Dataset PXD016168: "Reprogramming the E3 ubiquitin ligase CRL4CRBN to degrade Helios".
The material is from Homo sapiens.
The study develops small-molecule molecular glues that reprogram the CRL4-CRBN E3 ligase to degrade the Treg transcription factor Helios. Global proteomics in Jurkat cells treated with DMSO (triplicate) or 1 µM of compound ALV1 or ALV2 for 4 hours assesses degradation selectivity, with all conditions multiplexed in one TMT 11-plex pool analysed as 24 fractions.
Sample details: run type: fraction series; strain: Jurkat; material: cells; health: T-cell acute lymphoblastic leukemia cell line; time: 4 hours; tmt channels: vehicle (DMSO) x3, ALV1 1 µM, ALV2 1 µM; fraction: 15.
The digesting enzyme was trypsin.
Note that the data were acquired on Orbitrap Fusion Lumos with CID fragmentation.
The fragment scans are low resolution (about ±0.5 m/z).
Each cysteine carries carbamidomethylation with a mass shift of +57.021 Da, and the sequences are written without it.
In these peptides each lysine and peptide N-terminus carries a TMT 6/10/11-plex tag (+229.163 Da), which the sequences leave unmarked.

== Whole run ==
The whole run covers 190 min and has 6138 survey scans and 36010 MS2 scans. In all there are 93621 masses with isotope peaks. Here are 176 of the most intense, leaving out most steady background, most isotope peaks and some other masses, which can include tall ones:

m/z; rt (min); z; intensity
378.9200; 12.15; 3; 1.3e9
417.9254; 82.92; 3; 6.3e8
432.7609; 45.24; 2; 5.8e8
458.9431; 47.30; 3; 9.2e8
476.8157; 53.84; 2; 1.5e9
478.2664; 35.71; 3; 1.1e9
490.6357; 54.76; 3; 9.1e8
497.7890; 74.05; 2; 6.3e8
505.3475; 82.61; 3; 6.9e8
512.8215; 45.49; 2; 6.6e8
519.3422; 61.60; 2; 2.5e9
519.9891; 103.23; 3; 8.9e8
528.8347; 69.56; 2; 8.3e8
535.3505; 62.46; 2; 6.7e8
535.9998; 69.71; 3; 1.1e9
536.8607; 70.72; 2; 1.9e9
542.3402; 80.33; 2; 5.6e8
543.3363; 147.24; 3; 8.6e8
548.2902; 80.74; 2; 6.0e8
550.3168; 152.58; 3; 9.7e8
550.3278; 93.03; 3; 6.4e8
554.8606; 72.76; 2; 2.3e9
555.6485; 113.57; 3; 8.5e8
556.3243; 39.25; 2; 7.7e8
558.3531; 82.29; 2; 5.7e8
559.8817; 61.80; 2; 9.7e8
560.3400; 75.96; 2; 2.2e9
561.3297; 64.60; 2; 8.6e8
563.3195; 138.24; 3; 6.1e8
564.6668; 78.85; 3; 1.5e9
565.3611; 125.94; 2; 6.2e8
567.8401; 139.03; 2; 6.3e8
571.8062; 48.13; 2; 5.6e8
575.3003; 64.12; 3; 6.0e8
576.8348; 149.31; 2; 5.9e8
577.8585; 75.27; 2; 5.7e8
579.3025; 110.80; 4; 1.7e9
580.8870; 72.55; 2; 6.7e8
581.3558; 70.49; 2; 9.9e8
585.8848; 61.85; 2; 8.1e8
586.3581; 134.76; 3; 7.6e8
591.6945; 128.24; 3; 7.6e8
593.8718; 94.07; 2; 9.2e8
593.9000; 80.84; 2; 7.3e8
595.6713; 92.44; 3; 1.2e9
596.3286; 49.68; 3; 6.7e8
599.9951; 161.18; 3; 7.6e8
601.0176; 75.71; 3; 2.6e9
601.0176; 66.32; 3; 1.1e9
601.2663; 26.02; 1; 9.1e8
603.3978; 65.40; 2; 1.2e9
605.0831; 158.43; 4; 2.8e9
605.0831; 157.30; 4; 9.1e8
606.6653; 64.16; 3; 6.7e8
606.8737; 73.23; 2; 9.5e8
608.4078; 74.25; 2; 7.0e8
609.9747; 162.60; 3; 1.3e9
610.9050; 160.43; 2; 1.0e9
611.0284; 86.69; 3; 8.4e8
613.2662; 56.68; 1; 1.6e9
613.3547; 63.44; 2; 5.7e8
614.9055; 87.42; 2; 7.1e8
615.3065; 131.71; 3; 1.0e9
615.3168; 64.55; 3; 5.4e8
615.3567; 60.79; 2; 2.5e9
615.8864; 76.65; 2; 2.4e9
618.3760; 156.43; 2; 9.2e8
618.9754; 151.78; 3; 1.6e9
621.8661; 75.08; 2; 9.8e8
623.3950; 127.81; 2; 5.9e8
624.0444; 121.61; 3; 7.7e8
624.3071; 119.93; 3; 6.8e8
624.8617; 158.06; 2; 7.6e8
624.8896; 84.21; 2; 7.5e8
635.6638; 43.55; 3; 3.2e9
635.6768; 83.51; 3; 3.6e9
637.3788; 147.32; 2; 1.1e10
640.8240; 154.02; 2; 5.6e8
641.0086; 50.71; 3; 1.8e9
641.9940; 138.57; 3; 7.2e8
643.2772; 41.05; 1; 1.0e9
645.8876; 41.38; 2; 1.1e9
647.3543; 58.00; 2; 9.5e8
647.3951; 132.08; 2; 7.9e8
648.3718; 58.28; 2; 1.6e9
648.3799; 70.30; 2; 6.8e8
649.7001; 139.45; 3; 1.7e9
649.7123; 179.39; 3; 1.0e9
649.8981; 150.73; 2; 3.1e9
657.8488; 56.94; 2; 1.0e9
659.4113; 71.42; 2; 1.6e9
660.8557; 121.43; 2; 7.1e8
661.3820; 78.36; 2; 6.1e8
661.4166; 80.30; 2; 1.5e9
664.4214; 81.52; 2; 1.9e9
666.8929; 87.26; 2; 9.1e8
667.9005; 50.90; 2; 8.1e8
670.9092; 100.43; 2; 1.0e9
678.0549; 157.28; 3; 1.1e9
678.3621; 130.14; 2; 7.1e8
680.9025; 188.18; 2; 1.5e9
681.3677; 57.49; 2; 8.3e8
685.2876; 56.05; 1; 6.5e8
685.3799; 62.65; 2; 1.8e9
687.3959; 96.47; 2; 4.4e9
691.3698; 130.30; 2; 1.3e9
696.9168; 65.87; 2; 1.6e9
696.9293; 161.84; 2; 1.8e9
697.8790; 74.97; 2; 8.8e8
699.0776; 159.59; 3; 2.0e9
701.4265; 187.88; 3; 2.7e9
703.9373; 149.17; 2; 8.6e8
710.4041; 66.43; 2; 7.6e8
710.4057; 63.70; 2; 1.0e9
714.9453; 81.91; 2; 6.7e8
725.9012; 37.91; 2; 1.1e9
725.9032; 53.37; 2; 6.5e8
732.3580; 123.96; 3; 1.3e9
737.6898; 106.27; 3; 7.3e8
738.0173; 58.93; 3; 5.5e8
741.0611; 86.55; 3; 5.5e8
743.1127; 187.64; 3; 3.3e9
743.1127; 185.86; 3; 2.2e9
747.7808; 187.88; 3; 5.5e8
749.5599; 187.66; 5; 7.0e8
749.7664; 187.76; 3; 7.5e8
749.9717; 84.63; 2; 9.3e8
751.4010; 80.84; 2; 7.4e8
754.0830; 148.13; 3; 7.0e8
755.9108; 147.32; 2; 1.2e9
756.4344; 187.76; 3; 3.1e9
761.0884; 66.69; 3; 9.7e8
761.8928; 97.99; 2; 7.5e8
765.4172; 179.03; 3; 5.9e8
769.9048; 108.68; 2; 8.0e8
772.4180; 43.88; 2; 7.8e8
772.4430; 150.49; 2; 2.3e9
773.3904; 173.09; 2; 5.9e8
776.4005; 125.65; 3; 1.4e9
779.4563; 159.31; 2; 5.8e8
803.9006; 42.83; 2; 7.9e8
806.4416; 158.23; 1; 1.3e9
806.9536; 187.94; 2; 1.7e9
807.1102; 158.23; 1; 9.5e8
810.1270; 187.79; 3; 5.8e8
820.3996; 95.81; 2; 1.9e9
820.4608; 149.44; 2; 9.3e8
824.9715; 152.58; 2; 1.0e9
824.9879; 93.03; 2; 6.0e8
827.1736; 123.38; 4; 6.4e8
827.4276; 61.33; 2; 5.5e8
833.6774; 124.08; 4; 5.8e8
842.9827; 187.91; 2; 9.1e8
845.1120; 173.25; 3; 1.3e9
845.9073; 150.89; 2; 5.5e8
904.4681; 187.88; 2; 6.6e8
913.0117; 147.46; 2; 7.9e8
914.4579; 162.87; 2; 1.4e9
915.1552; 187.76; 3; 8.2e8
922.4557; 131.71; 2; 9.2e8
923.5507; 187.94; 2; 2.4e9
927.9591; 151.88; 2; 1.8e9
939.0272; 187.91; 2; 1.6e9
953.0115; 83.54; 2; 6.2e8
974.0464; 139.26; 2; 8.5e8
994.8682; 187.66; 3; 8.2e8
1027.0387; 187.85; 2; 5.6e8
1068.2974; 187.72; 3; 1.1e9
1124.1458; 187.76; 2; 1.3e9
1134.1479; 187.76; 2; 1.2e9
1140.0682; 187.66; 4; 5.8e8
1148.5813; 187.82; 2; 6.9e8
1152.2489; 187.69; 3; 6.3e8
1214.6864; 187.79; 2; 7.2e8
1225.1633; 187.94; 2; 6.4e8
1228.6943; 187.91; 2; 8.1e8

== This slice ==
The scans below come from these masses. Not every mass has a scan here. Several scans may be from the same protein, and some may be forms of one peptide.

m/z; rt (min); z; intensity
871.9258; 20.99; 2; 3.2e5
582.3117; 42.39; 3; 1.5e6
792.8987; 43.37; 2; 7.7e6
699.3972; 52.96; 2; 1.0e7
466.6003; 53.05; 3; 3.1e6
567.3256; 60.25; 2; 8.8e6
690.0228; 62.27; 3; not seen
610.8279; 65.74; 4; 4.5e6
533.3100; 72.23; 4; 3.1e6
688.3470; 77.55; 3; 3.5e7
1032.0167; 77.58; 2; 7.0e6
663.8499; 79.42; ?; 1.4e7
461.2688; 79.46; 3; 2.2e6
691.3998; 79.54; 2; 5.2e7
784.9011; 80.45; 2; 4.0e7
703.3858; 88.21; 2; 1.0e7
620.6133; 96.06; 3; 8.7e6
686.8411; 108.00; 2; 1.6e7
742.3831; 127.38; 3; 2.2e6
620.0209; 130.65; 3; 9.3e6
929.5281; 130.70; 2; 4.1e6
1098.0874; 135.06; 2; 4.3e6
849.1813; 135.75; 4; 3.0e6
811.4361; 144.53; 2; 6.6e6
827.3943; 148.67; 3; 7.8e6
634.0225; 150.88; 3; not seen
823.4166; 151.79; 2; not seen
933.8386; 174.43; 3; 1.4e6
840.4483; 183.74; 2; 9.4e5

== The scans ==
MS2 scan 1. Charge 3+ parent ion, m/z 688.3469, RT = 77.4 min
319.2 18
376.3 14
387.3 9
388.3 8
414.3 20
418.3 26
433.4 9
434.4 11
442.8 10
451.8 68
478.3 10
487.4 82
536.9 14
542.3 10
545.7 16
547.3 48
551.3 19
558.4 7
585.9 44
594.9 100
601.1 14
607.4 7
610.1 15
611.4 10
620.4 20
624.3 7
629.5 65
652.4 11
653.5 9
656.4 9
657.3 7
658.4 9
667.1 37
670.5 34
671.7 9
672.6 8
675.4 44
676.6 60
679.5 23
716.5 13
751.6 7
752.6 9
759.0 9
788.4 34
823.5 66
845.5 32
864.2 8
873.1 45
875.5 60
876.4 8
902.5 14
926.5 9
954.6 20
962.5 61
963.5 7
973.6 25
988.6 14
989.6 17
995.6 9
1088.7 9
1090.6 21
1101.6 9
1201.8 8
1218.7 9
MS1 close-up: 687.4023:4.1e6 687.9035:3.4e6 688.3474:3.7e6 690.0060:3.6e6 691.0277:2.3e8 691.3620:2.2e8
Suggested sequence: AIGSASEGAQSSLQEVYH
Confidence: very strong, 99%
Protein: Proteasome subunit alpha type-5 (PSMA5, P28066)
Explained peaks: b11(2+) at 594.9; b9(2+) at 487.4; b15(2+) at 823.5; b5 at 629.5; y8 at 962.5; y7 at 875.5; y4 at 547.3; b16(2+) at 873.1; y5 at 675.4; b11-H2O(2+) at 585.9; y6 at 788.4; b7 at 845.5; y3 at 418.3; b9 at 973.6; y9 at 1090.6; b2 at 414.3; b17(2+) at 954.6; b10(2+) at 551.3; y2 at 319.2; y9(2+) at 545.7; y11(2+) at 610.1; b8 at 902.5; y9-H2O(2+) at 536.9; b6 at 716.5; b10-H2O(2+) at 542.3; b5-H2O at 611.4; b9-H2O(2+) at 478.3; b10 at 1101.6; y11 at 1218.7; b14(2+) at 759.0; y7+i at 876.4; b16-H2O(2+) at 864.2; y8+i at 963.5; b4 at 558.4

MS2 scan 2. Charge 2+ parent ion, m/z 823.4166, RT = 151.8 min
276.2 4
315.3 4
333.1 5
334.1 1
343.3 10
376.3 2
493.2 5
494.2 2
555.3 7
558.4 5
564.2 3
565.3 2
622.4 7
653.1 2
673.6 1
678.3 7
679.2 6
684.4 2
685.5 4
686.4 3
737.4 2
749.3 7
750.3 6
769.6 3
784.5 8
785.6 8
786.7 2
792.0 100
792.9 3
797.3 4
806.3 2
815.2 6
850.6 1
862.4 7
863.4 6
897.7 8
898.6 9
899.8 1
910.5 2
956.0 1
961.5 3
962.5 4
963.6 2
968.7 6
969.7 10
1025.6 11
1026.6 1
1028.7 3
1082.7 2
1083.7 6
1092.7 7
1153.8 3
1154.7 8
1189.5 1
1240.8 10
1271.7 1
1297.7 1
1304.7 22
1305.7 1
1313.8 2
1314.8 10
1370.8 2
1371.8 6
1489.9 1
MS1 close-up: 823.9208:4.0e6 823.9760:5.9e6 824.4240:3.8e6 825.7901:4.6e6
Suggested sequence: DLGGIVLANACGPC
Confidence: very strong, 99%
Protein: Aconitate hydratase, mitochondrial (ACO2, Q99798)
Explained peaks: b6 at 784.5; b7 at 897.7; b4-NH3 at 555.3; y7 at 749.3; y8 at 862.4; y6 at 678.3; b8 at 968.7; y3 at 333.1; y4 at 493.2; b5 at 685.5; y2 at 276.2; y3-H2O at 315.3; b10 at 1153.8; y5 at 564.2; y9 at 961.5; b11 at 1313.8; b9 at 1082.7; b12 at 1370.8; y4+i at 494.2; y5+i at 565.3

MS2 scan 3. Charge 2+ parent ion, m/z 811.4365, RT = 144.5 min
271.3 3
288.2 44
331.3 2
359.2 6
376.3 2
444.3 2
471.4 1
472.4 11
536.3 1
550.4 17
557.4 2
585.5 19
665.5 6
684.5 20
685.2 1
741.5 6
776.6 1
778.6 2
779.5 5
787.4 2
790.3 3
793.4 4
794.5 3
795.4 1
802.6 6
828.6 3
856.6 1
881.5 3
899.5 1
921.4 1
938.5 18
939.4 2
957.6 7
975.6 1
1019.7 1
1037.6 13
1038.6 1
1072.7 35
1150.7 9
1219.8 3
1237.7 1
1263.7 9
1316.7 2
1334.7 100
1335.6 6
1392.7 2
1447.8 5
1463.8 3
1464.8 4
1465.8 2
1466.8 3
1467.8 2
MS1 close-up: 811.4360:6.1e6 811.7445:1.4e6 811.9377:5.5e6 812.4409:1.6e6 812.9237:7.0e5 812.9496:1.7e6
Suggested sequence: ELLVGSEDFDIR
Confidence: very strong, 99%
Protein: BBSome complex member BBS2 (BBS2, Q9BXC9)
Explained peaks: b10 at 1334.7; y2 at 288.2; b8 at 1072.7; b4 at 684.5; b3 at 585.5; y8 at 938.5; y4 at 550.4; y9 at 1037.6; b2 at 472.4; y10 at 1150.7; y11 at 1263.7; b7 at 957.6; b1 at 359.2; y5 at 665.5; precursor-H2O(2+) at 802.6; b10+i at 1335.6; b5 at 741.5; b11 at 1447.8; b6 at 828.6; y7 at 881.5; b9 at 1219.8; y2-NH3 at 271.3; b10-H2O at 1316.7; a1 at 331.3; y8+i at 939.4; y9+i at 1038.6

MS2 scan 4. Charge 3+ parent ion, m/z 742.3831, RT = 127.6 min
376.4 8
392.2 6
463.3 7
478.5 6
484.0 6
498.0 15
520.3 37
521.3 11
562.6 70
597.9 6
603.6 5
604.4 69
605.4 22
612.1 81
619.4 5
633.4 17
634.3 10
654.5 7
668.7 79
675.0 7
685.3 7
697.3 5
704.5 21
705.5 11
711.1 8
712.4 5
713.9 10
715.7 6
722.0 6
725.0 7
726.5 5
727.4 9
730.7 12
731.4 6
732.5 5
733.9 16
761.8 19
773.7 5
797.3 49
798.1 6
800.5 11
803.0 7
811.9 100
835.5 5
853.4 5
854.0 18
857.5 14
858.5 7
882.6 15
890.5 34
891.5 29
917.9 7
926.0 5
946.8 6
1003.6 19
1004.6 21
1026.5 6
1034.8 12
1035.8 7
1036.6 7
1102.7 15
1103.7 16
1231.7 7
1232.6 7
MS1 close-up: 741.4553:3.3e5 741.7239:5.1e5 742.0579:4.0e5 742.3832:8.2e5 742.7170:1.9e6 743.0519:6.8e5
Suggested sequence: SATDPVGHEVIWALGAGCR
Confidence: very strong, 99%
Protein: F-box only protein 41 (FBXO41, Q8TF61)
Explained peaks: y15(2+) at 811.9; b10(2+) at 612.1; b11(2+) at 668.7; b9(2+) at 562.6; b4 at 604.4; b13(2+) at 797.3; y5 at 520.3; y8 at 890.5; b4+i at 605.4; y7 at 704.5; b12(2+) at 761.8; y9 at 1003.6; y6 at 633.4; b8(2+) at 498.0; y10 at 1102.7; b7 at 857.5; y7+i at 705.5; b6 at 800.5; y5+i at 521.3; b7+i at 858.5; y4 at 463.3; y11 at 1231.7; y3 at 392.2

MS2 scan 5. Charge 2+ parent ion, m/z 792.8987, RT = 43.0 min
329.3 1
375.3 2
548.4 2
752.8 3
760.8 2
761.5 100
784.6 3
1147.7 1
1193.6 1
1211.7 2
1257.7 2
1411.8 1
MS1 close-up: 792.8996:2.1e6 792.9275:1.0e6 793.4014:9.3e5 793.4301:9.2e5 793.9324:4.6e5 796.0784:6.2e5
Suggested sequence: VVFQM[Oxidation]GTSDAER
Confidence: weak, 60%
Protein: tRNA-dihydrouridine(20) synthase [NAD(P)+]-like (DUS2, Q9NX74), if the peptide is right
Explained peaks: y3 at 375.3; b9-NH3 at 1193.6; b1 at 329.3

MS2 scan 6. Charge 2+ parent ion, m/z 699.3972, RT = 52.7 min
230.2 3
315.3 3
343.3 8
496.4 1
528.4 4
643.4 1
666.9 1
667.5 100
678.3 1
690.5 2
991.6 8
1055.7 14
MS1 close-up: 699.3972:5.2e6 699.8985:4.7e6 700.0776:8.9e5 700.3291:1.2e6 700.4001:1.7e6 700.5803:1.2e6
Suggested sequence: LPSYGM[Oxidation]QK
Confidence: strong, 90%
Protein: ATP-dependent DNA/RNA helicase DHX36 (DHX36, Q9H2U1)
Explained peaks: y7 at 1055.7; b1 at 343.3; y7(2+) at 528.4; a1 at 315.3

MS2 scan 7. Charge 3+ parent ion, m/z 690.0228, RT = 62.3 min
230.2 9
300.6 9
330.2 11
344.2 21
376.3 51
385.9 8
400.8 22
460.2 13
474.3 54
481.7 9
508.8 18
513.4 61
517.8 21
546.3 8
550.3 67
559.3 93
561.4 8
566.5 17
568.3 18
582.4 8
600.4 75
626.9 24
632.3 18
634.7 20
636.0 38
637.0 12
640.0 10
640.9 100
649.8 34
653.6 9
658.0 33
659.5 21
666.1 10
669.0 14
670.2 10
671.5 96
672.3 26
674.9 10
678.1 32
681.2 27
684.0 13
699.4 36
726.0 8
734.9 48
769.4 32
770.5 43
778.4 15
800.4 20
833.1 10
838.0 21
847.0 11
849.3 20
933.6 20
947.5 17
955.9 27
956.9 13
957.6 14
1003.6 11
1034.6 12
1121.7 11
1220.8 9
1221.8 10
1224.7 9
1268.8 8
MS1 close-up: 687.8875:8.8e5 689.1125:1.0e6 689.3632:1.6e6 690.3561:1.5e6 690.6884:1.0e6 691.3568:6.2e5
Suggested sequence: CCHLFSTYVASHK
Confidence: very strong, 99%
Protein: Golgi resident protein GCP60 (ACBD3, Q9H3P7)
Explained peaks: b8-H2O(2+) at 640.9; y4 at 671.5; y3 at 600.4; b2 at 550.3; y2 at 513.4; b5(2+) at 474.3; y1 at 376.3; b10(2+) at 734.9; y5 at 770.5; b9(2+) at 699.4; b8(2+) at 649.8; b11-H2O(2+) at 769.4; y4+i at 672.3; b4(2+) at 400.8; b12-H2O(2+) at 838.0; b6(2+) or y7(2+) at 517.8; b3(2+) at 344.2; y6 at 933.6; b4 at 800.4; b7(2+) at 568.3; b6-H2O(2+) or y7-H2O(2+) at 508.8; b5 at 947.5; b11(2+) at 778.4; y7 or b6 at 1034.6; b12(2+) at 847.0; y8 at 1121.7; y3-H2O at 582.4; b10-H2O(2+) at 726.0; y9 at 1268.8; y5(2+) at 385.9; y8(2+) at 561.4

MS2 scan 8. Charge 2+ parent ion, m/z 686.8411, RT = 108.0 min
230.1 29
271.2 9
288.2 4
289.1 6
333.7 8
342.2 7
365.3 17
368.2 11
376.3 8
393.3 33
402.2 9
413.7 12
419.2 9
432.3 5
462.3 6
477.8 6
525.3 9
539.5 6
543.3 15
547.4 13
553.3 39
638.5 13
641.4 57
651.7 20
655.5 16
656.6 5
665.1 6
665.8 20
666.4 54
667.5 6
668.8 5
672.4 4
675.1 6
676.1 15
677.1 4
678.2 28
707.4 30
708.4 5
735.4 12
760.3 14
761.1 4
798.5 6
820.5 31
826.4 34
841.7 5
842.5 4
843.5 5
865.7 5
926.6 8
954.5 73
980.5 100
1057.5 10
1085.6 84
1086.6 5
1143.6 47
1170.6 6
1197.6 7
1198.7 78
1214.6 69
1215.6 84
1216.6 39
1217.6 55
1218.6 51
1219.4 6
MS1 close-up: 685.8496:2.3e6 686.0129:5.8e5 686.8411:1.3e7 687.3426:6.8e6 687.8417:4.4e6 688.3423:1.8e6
Suggested sequence: YCLCQMLR
Confidence: very strong, 99%
Protein: tRNA-dihydrouridine(20) synthase [NAD(P)+]-like (DUS2, Q9NX74)
Explained peaks: y7 at 980.5; b6 at 1085.6; b7 at 1198.7; b5 at 954.5; b3 at 666.4; b2 at 553.3; b4 at 826.4; b1 at 393.3; y6 at 820.5; y5 at 707.4; precursor-H2O(2+) at 678.2; a1 at 365.3; y4 at 547.4; a3 at 638.5; a6 at 1057.5; y3 at 419.2; y2-NH3 at 271.2; y3-NH3 at 402.2; a2 at 525.3; a5 at 926.6; a4 at 798.5; a7 at 1170.6; b3+i at 667.5; y5+i at 708.4; b6+i at 1086.6; y2 at 288.2

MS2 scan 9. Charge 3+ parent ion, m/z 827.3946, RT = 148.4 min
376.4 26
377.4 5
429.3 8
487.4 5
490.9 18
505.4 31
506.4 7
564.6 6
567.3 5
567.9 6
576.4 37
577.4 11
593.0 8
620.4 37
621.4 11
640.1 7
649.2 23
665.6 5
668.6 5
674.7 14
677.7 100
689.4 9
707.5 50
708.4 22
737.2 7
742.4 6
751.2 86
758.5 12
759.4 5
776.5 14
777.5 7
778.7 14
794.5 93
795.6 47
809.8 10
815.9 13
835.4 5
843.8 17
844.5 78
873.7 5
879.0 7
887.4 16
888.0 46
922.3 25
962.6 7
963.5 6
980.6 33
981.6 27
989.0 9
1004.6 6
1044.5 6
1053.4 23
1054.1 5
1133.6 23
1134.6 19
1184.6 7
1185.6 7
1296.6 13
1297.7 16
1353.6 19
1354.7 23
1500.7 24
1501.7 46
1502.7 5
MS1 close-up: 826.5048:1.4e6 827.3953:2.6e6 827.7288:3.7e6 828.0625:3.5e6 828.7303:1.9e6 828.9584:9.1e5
Suggested sequence: AQFPSDEEYGFWSSDEK
Confidence: very strong, 99%
Protein: Importin-13 (IPO13, O94829)
Explained peaks: b10(2+) at 677.7; y5 at 794.5; b11(2+) at 751.2; y4 at 707.5; y5+i at 795.6; y3 at 620.4; b3 at 576.4; y6 at 980.6; y2 at 505.4; y1 at 376.4; b11 at 1500.7; b9(2+) at 649.2; b16(2+) at 1053.4; b8 at 1133.6; y4+i at 708.4; b10 at 1353.6; b8+i at 1134.6; y6(2+) at 490.9; b12(2+) at 843.8; b13(2+) at 887.4; y9(2+) at 674.7; y5-H2O at 776.5; b9 at 1296.6; b3+i at 577.4; y3+i at 621.4; y4-H2O at 689.4; y8(2+) at 593.0; b2 at 429.3; y2+i at 506.4; y8 at 1184.6; y6-H2O at 962.6; y8+i at 1185.6; b7 at 1004.6; y7(2+) at 564.6; b10-H2O(2+) at 668.6; y2-H2O at 487.4; b8(2+) at 567.3; y1+i at 377.4

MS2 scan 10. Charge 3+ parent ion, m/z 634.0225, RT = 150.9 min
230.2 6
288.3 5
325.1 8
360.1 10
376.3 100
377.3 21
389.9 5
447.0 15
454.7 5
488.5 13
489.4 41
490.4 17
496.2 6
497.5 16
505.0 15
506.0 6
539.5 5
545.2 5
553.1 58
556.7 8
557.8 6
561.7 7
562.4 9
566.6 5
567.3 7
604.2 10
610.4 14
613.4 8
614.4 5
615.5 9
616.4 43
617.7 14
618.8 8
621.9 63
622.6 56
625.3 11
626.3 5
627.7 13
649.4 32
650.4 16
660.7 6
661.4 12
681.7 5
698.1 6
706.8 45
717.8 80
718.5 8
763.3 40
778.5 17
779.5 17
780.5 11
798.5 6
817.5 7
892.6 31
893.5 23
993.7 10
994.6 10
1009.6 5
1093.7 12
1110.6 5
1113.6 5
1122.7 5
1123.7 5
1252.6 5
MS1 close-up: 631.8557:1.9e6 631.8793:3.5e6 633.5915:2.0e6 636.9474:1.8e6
Suggested sequence: LSVSYITEECLK
Confidence: very strong, 99%
Protein: Ubiquitin-protein ligase E3C (UBE3C, Q15386)
Explained peaks: y1 at 376.3; b10(2+) at 706.8; b4 at 616.4; y2 at 489.4; b11(2+) at 763.3; y3 at 649.4; b6 at 892.6; y1+i at 377.3; b5 or y11(2+) at 779.5; y4 at 778.5; y2+i at 490.4; y3+i at 650.4; b7(2+) at 497.5; y6(2+) at 505.0; b6(2+) at 447.0; b7-H2O(2+) at 488.5; b7 at 993.7; y3(2+) at 325.1; b8 at 1122.7; y4(2+) at 389.9

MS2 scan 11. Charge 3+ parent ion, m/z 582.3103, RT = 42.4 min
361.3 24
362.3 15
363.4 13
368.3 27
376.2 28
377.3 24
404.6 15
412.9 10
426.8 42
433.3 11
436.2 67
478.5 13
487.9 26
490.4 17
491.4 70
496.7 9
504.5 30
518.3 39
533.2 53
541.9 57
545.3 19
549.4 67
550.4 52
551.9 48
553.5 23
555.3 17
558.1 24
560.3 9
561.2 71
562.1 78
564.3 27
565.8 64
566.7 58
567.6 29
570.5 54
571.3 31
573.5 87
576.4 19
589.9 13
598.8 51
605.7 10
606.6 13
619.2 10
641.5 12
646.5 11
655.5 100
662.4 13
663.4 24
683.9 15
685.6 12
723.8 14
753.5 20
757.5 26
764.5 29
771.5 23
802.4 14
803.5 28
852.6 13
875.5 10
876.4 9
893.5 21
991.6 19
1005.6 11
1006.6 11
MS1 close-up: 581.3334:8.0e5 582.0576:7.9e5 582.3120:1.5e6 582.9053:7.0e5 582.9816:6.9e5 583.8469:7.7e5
Suggested sequence: HSVSIVETNLGM[Oxidation]GR
Confidence: very strong, 99%
Protein: Rap guanine nucleotide exchange factor 2 (RAPGEF2, Q9Y4G8)
Explained peaks: b10(2+) at 655.5; b7(2+) at 491.4; y4 at 436.2; y5 at 549.4; b8(2+) at 541.9; b9(2+) at 598.8; b6(2+) at 426.8; y7 at 764.5; b12(2+) at 757.5; y3-H2O at 361.3; y6 at 663.4; b3 or y10(2+) at 553.5; y8 at 893.5; b5 at 753.5; b11(2+) at 683.9; b6 at 852.6; y9(2+) at 496.7

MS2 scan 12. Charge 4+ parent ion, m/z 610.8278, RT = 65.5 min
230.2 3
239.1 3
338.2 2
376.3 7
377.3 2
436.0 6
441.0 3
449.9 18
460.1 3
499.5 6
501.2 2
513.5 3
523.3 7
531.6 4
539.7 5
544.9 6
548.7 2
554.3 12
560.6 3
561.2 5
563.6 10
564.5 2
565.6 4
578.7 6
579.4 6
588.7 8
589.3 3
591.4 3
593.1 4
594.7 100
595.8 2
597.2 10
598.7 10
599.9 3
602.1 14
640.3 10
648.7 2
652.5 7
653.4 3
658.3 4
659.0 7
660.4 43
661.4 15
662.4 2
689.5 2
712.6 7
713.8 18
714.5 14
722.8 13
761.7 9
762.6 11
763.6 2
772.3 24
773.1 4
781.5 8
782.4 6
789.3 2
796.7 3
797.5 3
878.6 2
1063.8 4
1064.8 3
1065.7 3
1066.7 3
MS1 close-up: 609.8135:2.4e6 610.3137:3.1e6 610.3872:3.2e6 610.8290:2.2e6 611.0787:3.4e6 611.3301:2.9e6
Suggested sequence: SVEDTHVQIGQVHEEFK
Confidence: very strong, 99%
Protein: F-BAR domain only protein 1 (FCHO1, O14526)
Explained peaks: y13(3+) at 594.7; b4 at 660.4; y11(2+) at 772.3; b6(2+) at 449.9; b4+i at 661.4; y8(2+) at 602.1; y10(2+) at 722.8; b13(3+) or b8-H2O(2+) at 554.3; b8(2+) at 563.6; b14(3+) at 597.2; b15(3+) at 640.3; y13-H2O(3+) or y13-NH3(3+) at 588.7; y4 at 781.5; y1 at 376.3; y3 at 652.5; y2 at 523.3; y3+i at 653.4; y1+i at 377.3

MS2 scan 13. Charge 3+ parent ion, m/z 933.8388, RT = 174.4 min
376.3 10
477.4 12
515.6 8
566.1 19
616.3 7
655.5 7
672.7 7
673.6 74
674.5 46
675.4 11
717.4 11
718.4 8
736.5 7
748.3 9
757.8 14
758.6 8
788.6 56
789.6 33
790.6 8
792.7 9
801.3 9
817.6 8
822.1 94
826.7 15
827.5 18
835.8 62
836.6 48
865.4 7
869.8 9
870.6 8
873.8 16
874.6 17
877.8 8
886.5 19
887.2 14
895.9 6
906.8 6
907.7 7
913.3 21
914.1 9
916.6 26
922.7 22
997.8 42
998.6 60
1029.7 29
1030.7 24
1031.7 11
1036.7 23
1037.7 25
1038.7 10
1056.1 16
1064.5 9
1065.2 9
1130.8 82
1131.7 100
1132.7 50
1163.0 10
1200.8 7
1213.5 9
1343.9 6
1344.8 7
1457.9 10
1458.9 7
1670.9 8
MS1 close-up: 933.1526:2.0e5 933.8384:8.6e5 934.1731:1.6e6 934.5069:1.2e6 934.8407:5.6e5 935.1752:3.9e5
Suggested sequence: VVLNM[Oxidation]NLTPTQGSYTFDPVTK
Confidence: very strong, 99%
Protein: AP-3 complex subunit mu-1 (AP3M1, Q9Y2T2)
Explained peaks: b8 at 1130.8; y4 at 673.6; y13(2+) at 835.8; y5 at 788.6; b16-H2O(2+) at 997.8; y5+i at 789.6; b7 at 1029.7; b6 at 916.6; b7+i at 1030.7; y7 at 1036.7; b8(2+) at 566.1; b14-H2O(2+) at 873.8; y13-H2O(2+) at 826.7; b12(2+) at 757.8; y2 at 477.4; y1 at 376.3; b13(2+) at 801.3; b7(2+) at 515.6; y10(2+) at 672.7; y11(2+) at 736.5; y10 at 1343.9

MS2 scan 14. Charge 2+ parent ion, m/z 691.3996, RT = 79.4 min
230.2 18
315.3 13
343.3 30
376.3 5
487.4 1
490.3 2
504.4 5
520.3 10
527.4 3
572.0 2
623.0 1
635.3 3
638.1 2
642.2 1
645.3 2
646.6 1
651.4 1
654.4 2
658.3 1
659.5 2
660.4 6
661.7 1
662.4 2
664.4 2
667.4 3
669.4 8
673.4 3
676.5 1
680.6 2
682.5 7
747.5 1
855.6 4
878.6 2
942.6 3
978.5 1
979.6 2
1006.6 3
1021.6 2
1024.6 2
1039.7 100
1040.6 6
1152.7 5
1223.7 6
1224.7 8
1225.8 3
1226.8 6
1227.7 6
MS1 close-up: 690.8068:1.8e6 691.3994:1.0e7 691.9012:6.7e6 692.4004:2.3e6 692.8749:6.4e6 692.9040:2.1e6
Compared with scan 6, the neutral mass is about 16.00 Da lighter. The peaks in common include that scan's b1. Moved by the same mass, divided by the ion's charge: that scan's y7 to 1039.7, y7(2+) to 520.3.
Suggested sequence: LPSYGMQK
Confidence: very strong, 99%
Protein: ATP-dependent DNA/RNA helicase DHX36 (DHX36, Q9H2U1)
Explained peaks: y7 at 1039.7; b1 at 343.3; a1 at 315.3; y7(2+) at 520.3; precursor-H2O(2+) at 682.5; y7+i at 1040.6; y1 at 376.3; y2 at 504.4; y5 at 855.6; b4-NH3 at 673.4; b7 at 1006.6; y3 at 635.3; y6 at 942.6; b3 at 527.4; a4 at 662.4; b6 at 878.6; y7-H2O at 1021.6; b5 at 747.5

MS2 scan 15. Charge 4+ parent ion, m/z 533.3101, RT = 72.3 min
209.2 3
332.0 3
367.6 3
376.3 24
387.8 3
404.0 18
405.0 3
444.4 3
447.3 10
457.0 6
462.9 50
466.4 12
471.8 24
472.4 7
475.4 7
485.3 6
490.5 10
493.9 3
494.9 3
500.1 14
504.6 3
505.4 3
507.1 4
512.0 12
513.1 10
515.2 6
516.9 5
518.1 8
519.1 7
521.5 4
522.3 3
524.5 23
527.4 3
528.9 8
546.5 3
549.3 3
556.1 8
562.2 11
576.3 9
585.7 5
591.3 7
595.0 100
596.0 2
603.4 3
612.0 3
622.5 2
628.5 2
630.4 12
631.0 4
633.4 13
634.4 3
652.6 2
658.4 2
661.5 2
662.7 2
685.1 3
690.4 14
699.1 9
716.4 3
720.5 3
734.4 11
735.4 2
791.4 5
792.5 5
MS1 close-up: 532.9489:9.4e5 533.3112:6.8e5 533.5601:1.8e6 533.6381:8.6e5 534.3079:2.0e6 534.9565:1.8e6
Suggested sequence: unknown

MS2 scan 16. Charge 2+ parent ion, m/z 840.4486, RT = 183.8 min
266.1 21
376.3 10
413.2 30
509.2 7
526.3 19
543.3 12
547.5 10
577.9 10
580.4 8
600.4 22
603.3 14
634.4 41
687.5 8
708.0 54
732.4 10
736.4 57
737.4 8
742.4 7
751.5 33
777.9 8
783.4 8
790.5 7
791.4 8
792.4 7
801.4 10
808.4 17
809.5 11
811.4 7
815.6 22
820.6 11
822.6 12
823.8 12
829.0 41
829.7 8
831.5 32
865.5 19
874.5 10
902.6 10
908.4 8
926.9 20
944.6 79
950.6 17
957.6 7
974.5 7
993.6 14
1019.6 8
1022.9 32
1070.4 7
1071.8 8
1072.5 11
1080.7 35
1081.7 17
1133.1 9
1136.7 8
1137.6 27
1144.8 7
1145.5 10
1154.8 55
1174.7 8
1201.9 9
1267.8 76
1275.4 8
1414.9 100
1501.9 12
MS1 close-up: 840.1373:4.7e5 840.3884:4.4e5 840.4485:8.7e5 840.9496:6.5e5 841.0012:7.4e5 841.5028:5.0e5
Suggested sequence: IGTVSQEPILFSC
Confidence: very strong, 99%
Protein: ATP-binding cassette sub-family B member 10, mitochondrial (ABCB10, Q9NRK6)
Explained peaks: b11 at 1414.9; b7 at 944.6; b10 at 1267.8; y6 at 736.4; b9 at 1154.8; y9 at 1080.7; precursor-H2O(2+) at 831.5; y3 at 413.2; b9-NH3 at 1137.6; b4 at 600.4; b6 at 815.6; y2 at 266.1; y7 at 865.5; y4 at 526.3; y9+i at 1081.7; y8 at 993.6; b12 at 1501.9; b9-H2O at 1136.7; b5 at 687.5; y6+i at 737.4; y4-NH3 at 509.2

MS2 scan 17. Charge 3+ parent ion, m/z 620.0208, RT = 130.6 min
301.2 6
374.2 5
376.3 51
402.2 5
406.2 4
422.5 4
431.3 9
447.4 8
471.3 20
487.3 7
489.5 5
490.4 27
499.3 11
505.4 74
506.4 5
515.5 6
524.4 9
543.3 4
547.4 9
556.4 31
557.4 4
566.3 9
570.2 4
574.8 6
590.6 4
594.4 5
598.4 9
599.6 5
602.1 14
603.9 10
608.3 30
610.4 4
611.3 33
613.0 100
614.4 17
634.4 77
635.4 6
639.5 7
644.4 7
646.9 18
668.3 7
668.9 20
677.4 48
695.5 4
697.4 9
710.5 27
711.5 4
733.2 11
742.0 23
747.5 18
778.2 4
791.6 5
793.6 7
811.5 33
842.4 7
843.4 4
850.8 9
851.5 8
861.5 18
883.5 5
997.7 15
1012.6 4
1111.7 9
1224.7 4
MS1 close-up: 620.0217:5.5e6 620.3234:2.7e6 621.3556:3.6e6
Suggested sequence: LQPAATWNLEEK
Confidence: very strong, 99%
Protein: F-BAR domain only protein 1 (FCHO1, O14526)
Explained peaks: b9(2+) at 613.0; y3 at 634.4; y2 at 505.4; y1 at 376.3; b10(2+) at 677.4; b6 at 811.5; b8(2+) at 556.4; b7-H2O(2+) at 490.4; b5 at 710.5; b11(2+) at 742.0; b2 at 471.3; y5 at 861.5; y4 at 747.5; precursor-H2O(3+) at 614.4; b7 at 997.7; b11-H2O(2+) at 733.2; b7(2+) at 499.3; b9-H2O(2+) at 603.9; y7-NH3(2+) or y7-H2O(2+) at 566.3; b8-H2O(2+) at 547.4; b8 at 1111.7; y5(2+) at 431.3; y6(2+) at 524.4; b4 at 639.5; y2-H2O at 487.3; b6-H2O at 793.6; y7(2+) at 574.8; y3+i at 635.4; y4(2+) at 374.2; y2+i at 506.4; b6(2+) at 406.2; y8(2+) at 610.4; b5+i at 711.5; b9 at 1224.7

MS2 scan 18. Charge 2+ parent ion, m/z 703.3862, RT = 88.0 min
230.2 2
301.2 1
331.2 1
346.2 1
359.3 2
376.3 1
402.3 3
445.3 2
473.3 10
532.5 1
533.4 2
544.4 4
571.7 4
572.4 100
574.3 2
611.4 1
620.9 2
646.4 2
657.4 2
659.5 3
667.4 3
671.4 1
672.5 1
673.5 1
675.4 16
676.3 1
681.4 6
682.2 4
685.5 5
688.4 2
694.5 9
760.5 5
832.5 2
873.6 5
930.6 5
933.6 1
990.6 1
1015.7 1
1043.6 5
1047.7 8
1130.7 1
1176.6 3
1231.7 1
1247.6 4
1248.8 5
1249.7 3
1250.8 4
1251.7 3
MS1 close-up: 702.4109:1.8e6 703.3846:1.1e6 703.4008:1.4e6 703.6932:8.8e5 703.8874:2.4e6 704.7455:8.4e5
Suggested sequence: EGGTWLGISTR
Confidence: very strong, 99%
Protein: Transport and Golgi organization protein 2 homolog (TANGO2, Q6ICL3)
Explained peaks: b3 at 473.3; precursor-H2O(2+) at 694.5; y10 at 1047.7; b6 at 873.6; b7 at 930.6; b8 at 1043.6; b5 at 760.5; b1 at 359.3; b4 at 574.3; y7 at 832.5; y5 at 533.4; a3 at 445.3; b9 at 1130.7; b10 at 1231.7

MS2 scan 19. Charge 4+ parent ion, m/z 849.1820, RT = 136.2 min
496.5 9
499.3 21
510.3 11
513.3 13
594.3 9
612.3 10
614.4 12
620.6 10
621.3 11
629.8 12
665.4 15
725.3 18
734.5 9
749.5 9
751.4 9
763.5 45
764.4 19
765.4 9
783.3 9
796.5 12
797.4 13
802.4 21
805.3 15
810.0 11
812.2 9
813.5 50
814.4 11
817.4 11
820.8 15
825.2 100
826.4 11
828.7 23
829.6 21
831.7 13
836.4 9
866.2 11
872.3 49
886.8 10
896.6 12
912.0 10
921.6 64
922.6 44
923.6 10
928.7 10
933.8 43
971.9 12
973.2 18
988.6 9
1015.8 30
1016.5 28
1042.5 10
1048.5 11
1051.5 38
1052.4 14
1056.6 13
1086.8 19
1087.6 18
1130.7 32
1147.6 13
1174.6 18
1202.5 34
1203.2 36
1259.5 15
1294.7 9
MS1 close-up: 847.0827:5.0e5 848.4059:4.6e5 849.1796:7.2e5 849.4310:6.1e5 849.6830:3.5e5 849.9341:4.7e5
Suggested sequence: SLSPS[Phospho]PLGSSAASTALERPSFLSQTGHGVSR
Confidence: very weak, 35%
Lower-ranked matches: SLS[Phospho]PSPLGSSAASTALERPSFLSQTGHGVSR (very weak, 30%); S[Phospho]LSPSPLGSSAASTALERPSFLSQTGHGVSR (very weak, 10%)
Protein: F-BAR domain only protein 1 (FCHO1, O14526), if the peptide is right
Explained peaks for the leading candidate: y17(2+) at 921.6; b15-H3PO4(2+) or b5-H2O at 763.5; b17(2+) at 933.8; y20(2+) at 1051.5; y24(2+) at 1202.5; y19(2+) at 1015.8; b3-H2O at 499.3; y21(2+) at 1086.8; b4 at 614.4; y18(2+) at 971.9; b8 at 1048.5; y6 at 612.3

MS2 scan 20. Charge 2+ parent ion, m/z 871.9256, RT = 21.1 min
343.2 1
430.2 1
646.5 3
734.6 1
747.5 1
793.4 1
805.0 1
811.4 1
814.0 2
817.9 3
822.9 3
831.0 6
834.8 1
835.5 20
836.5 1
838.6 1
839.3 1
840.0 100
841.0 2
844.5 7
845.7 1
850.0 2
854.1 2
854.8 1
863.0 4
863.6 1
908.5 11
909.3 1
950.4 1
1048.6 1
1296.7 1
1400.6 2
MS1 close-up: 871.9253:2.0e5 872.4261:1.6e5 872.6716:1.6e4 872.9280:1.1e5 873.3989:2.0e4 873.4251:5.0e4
Suggested sequence: not identified

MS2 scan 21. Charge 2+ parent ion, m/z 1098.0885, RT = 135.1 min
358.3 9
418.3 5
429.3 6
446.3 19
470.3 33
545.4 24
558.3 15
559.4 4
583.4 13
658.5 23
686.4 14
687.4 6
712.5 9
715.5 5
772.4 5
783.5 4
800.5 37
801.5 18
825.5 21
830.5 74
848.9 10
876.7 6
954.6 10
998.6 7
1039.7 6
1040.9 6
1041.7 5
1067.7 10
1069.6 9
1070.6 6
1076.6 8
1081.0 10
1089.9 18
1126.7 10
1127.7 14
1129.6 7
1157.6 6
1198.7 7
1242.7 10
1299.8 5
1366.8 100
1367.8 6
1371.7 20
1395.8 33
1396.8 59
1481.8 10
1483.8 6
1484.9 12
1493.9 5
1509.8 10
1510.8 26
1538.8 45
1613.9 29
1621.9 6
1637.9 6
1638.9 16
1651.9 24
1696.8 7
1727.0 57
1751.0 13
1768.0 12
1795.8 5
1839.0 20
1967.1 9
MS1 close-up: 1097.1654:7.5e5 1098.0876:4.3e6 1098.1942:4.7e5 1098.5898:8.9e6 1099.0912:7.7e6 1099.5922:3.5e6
Suggested sequence: QAEQNPTASYYNVVLLR
Confidence: strong, 90%
Protein: F-BAR domain only protein 1 (FCHO1, O14526)
Explained peaks: b5 at 800.5; y12 at 1395.8; a4 at 658.5; b5+i at 801.5; b3 at 558.3; b4 at 686.4; y13 at 1509.8; y9 at 1126.7; b1 at 358.3; b8 at 1069.6; b7 at 998.6; b4+i at 687.4; b2 at 429.3; y14 at 1637.9; y7 at 876.7; y8 at 1039.7; b8+i at 1070.6; a5 at 772.4; b5-NH3 at 783.5; b3+i at 559.4

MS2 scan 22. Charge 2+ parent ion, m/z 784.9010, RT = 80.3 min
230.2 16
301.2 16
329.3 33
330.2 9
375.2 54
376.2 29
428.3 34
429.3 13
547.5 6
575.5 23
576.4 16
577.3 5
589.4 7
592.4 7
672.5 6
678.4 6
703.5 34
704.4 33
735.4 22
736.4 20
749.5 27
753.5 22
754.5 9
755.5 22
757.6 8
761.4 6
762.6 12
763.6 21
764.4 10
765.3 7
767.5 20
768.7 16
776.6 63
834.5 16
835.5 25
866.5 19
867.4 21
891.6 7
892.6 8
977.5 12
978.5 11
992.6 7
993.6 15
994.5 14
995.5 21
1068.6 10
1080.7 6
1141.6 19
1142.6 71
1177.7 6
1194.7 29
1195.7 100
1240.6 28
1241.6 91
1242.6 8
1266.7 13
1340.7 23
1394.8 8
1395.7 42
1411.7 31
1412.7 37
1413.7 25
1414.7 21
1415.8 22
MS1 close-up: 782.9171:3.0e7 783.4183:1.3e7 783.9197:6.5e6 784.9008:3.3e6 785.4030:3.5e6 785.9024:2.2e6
Suggested sequence: VVFQMGTSDAER
Confidence: very strong, 99%
Protein: tRNA-dihydrouridine(20) synthase [NAD(P)+]-like (DUS2, Q9NX74)
Explained peaks: y3 at 375.2; b2 at 428.3; b4 at 703.5; b1 at 329.3; b9 at 1194.7; y11 at 1240.6; b3 at 575.5; y7 at 735.4; y8 at 866.5; y10 at 1141.6; a1 at 301.2; b5 at 834.5; y9 at 994.5; b2+i at 429.3; y9-NH3 at 977.5; b11 at 1394.8; b7 at 992.6; b6 at 891.6; y6 at 678.4; a3 at 547.5; b9-NH3 at 1177.7; y5 at 577.3

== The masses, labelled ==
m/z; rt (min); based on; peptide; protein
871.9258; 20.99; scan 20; not assigned; -
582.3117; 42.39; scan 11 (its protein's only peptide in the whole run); HSVSIVETNLGM[Oxidation]GR; RAPGEF2 (rests on one peptide)
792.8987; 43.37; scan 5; VVFQM[Oxidation]GTSDAER (uncertain); DUS2, if the peptide is right
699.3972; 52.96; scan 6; LPSYGM[Oxidation]QK; DHX36
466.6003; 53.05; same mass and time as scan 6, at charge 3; LPSYGM[Oxidation]QK; DHX36
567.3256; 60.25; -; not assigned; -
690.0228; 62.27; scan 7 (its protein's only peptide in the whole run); CCHLFSTYVASHK; ACBD3 (rests on one peptide)
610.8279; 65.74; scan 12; SVEDTHVQIGQVHEEFK; FCHO1
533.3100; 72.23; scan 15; not assigned; -
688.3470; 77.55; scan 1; AIGSASEGAQSSLQEVYH; PSMA5
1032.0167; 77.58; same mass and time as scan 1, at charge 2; AIGSASEGAQSSLQEVYH; PSMA5
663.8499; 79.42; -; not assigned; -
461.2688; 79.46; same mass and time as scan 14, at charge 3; LPSYGMQK; DHX36
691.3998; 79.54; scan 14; LPSYGMQK; DHX36
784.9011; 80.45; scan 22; VVFQMGTSDAER; DUS2
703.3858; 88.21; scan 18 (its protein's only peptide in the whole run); EGGTWLGISTR; TANGO2 (rests on one peptide)
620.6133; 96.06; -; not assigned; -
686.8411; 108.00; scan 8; YCLCQMLR; DUS2
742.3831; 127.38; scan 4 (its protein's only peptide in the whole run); SATDPVGHEVIWALGAGCR; FBXO41 (rests on one peptide)
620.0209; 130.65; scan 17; LQPAATWNLEEK; FCHO1
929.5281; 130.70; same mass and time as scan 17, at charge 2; LQPAATWNLEEK; FCHO1
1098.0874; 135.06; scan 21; QAEQNPTASYYNVVLLR; FCHO1
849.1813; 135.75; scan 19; SLSPS[Phospho]PLGSSAASTALERPSFLSQTGHGVSR (only a guess); FCHO1, if the peptide is right
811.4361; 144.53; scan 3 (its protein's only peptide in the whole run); ELLVGSEDFDIR; BBS2 (rests on one peptide)
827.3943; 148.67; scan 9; AQFPSDEEYGFWSSDEK; IPO13
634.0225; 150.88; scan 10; LSVSYITEECLK; UBE3C
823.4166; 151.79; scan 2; DLGGIVLANACGPC; ACO2
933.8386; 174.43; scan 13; VVLNM[Oxidation]NLTPTQGSYTFDPVTK; AP3M1
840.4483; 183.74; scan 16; IGTVSQEPILFSC; ABCB10

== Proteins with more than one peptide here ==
- Scans 8 and 22: 2 peptides of tRNA-dihydrouridine(20) synthase [NAD(P)+]-like (DUS2, Q9NX74). These scans cover residues 84-95 and 283-290 of its 493 residues. Scan 5 may belong here too.
- Scans 12, 17 and 21: 3 peptides of F-BAR domain only protein 1 (FCHO1, O14526). These scans cover residues 221-237, 724-740 and 803-814 of its 889 residues. Scan 19 may belong here too.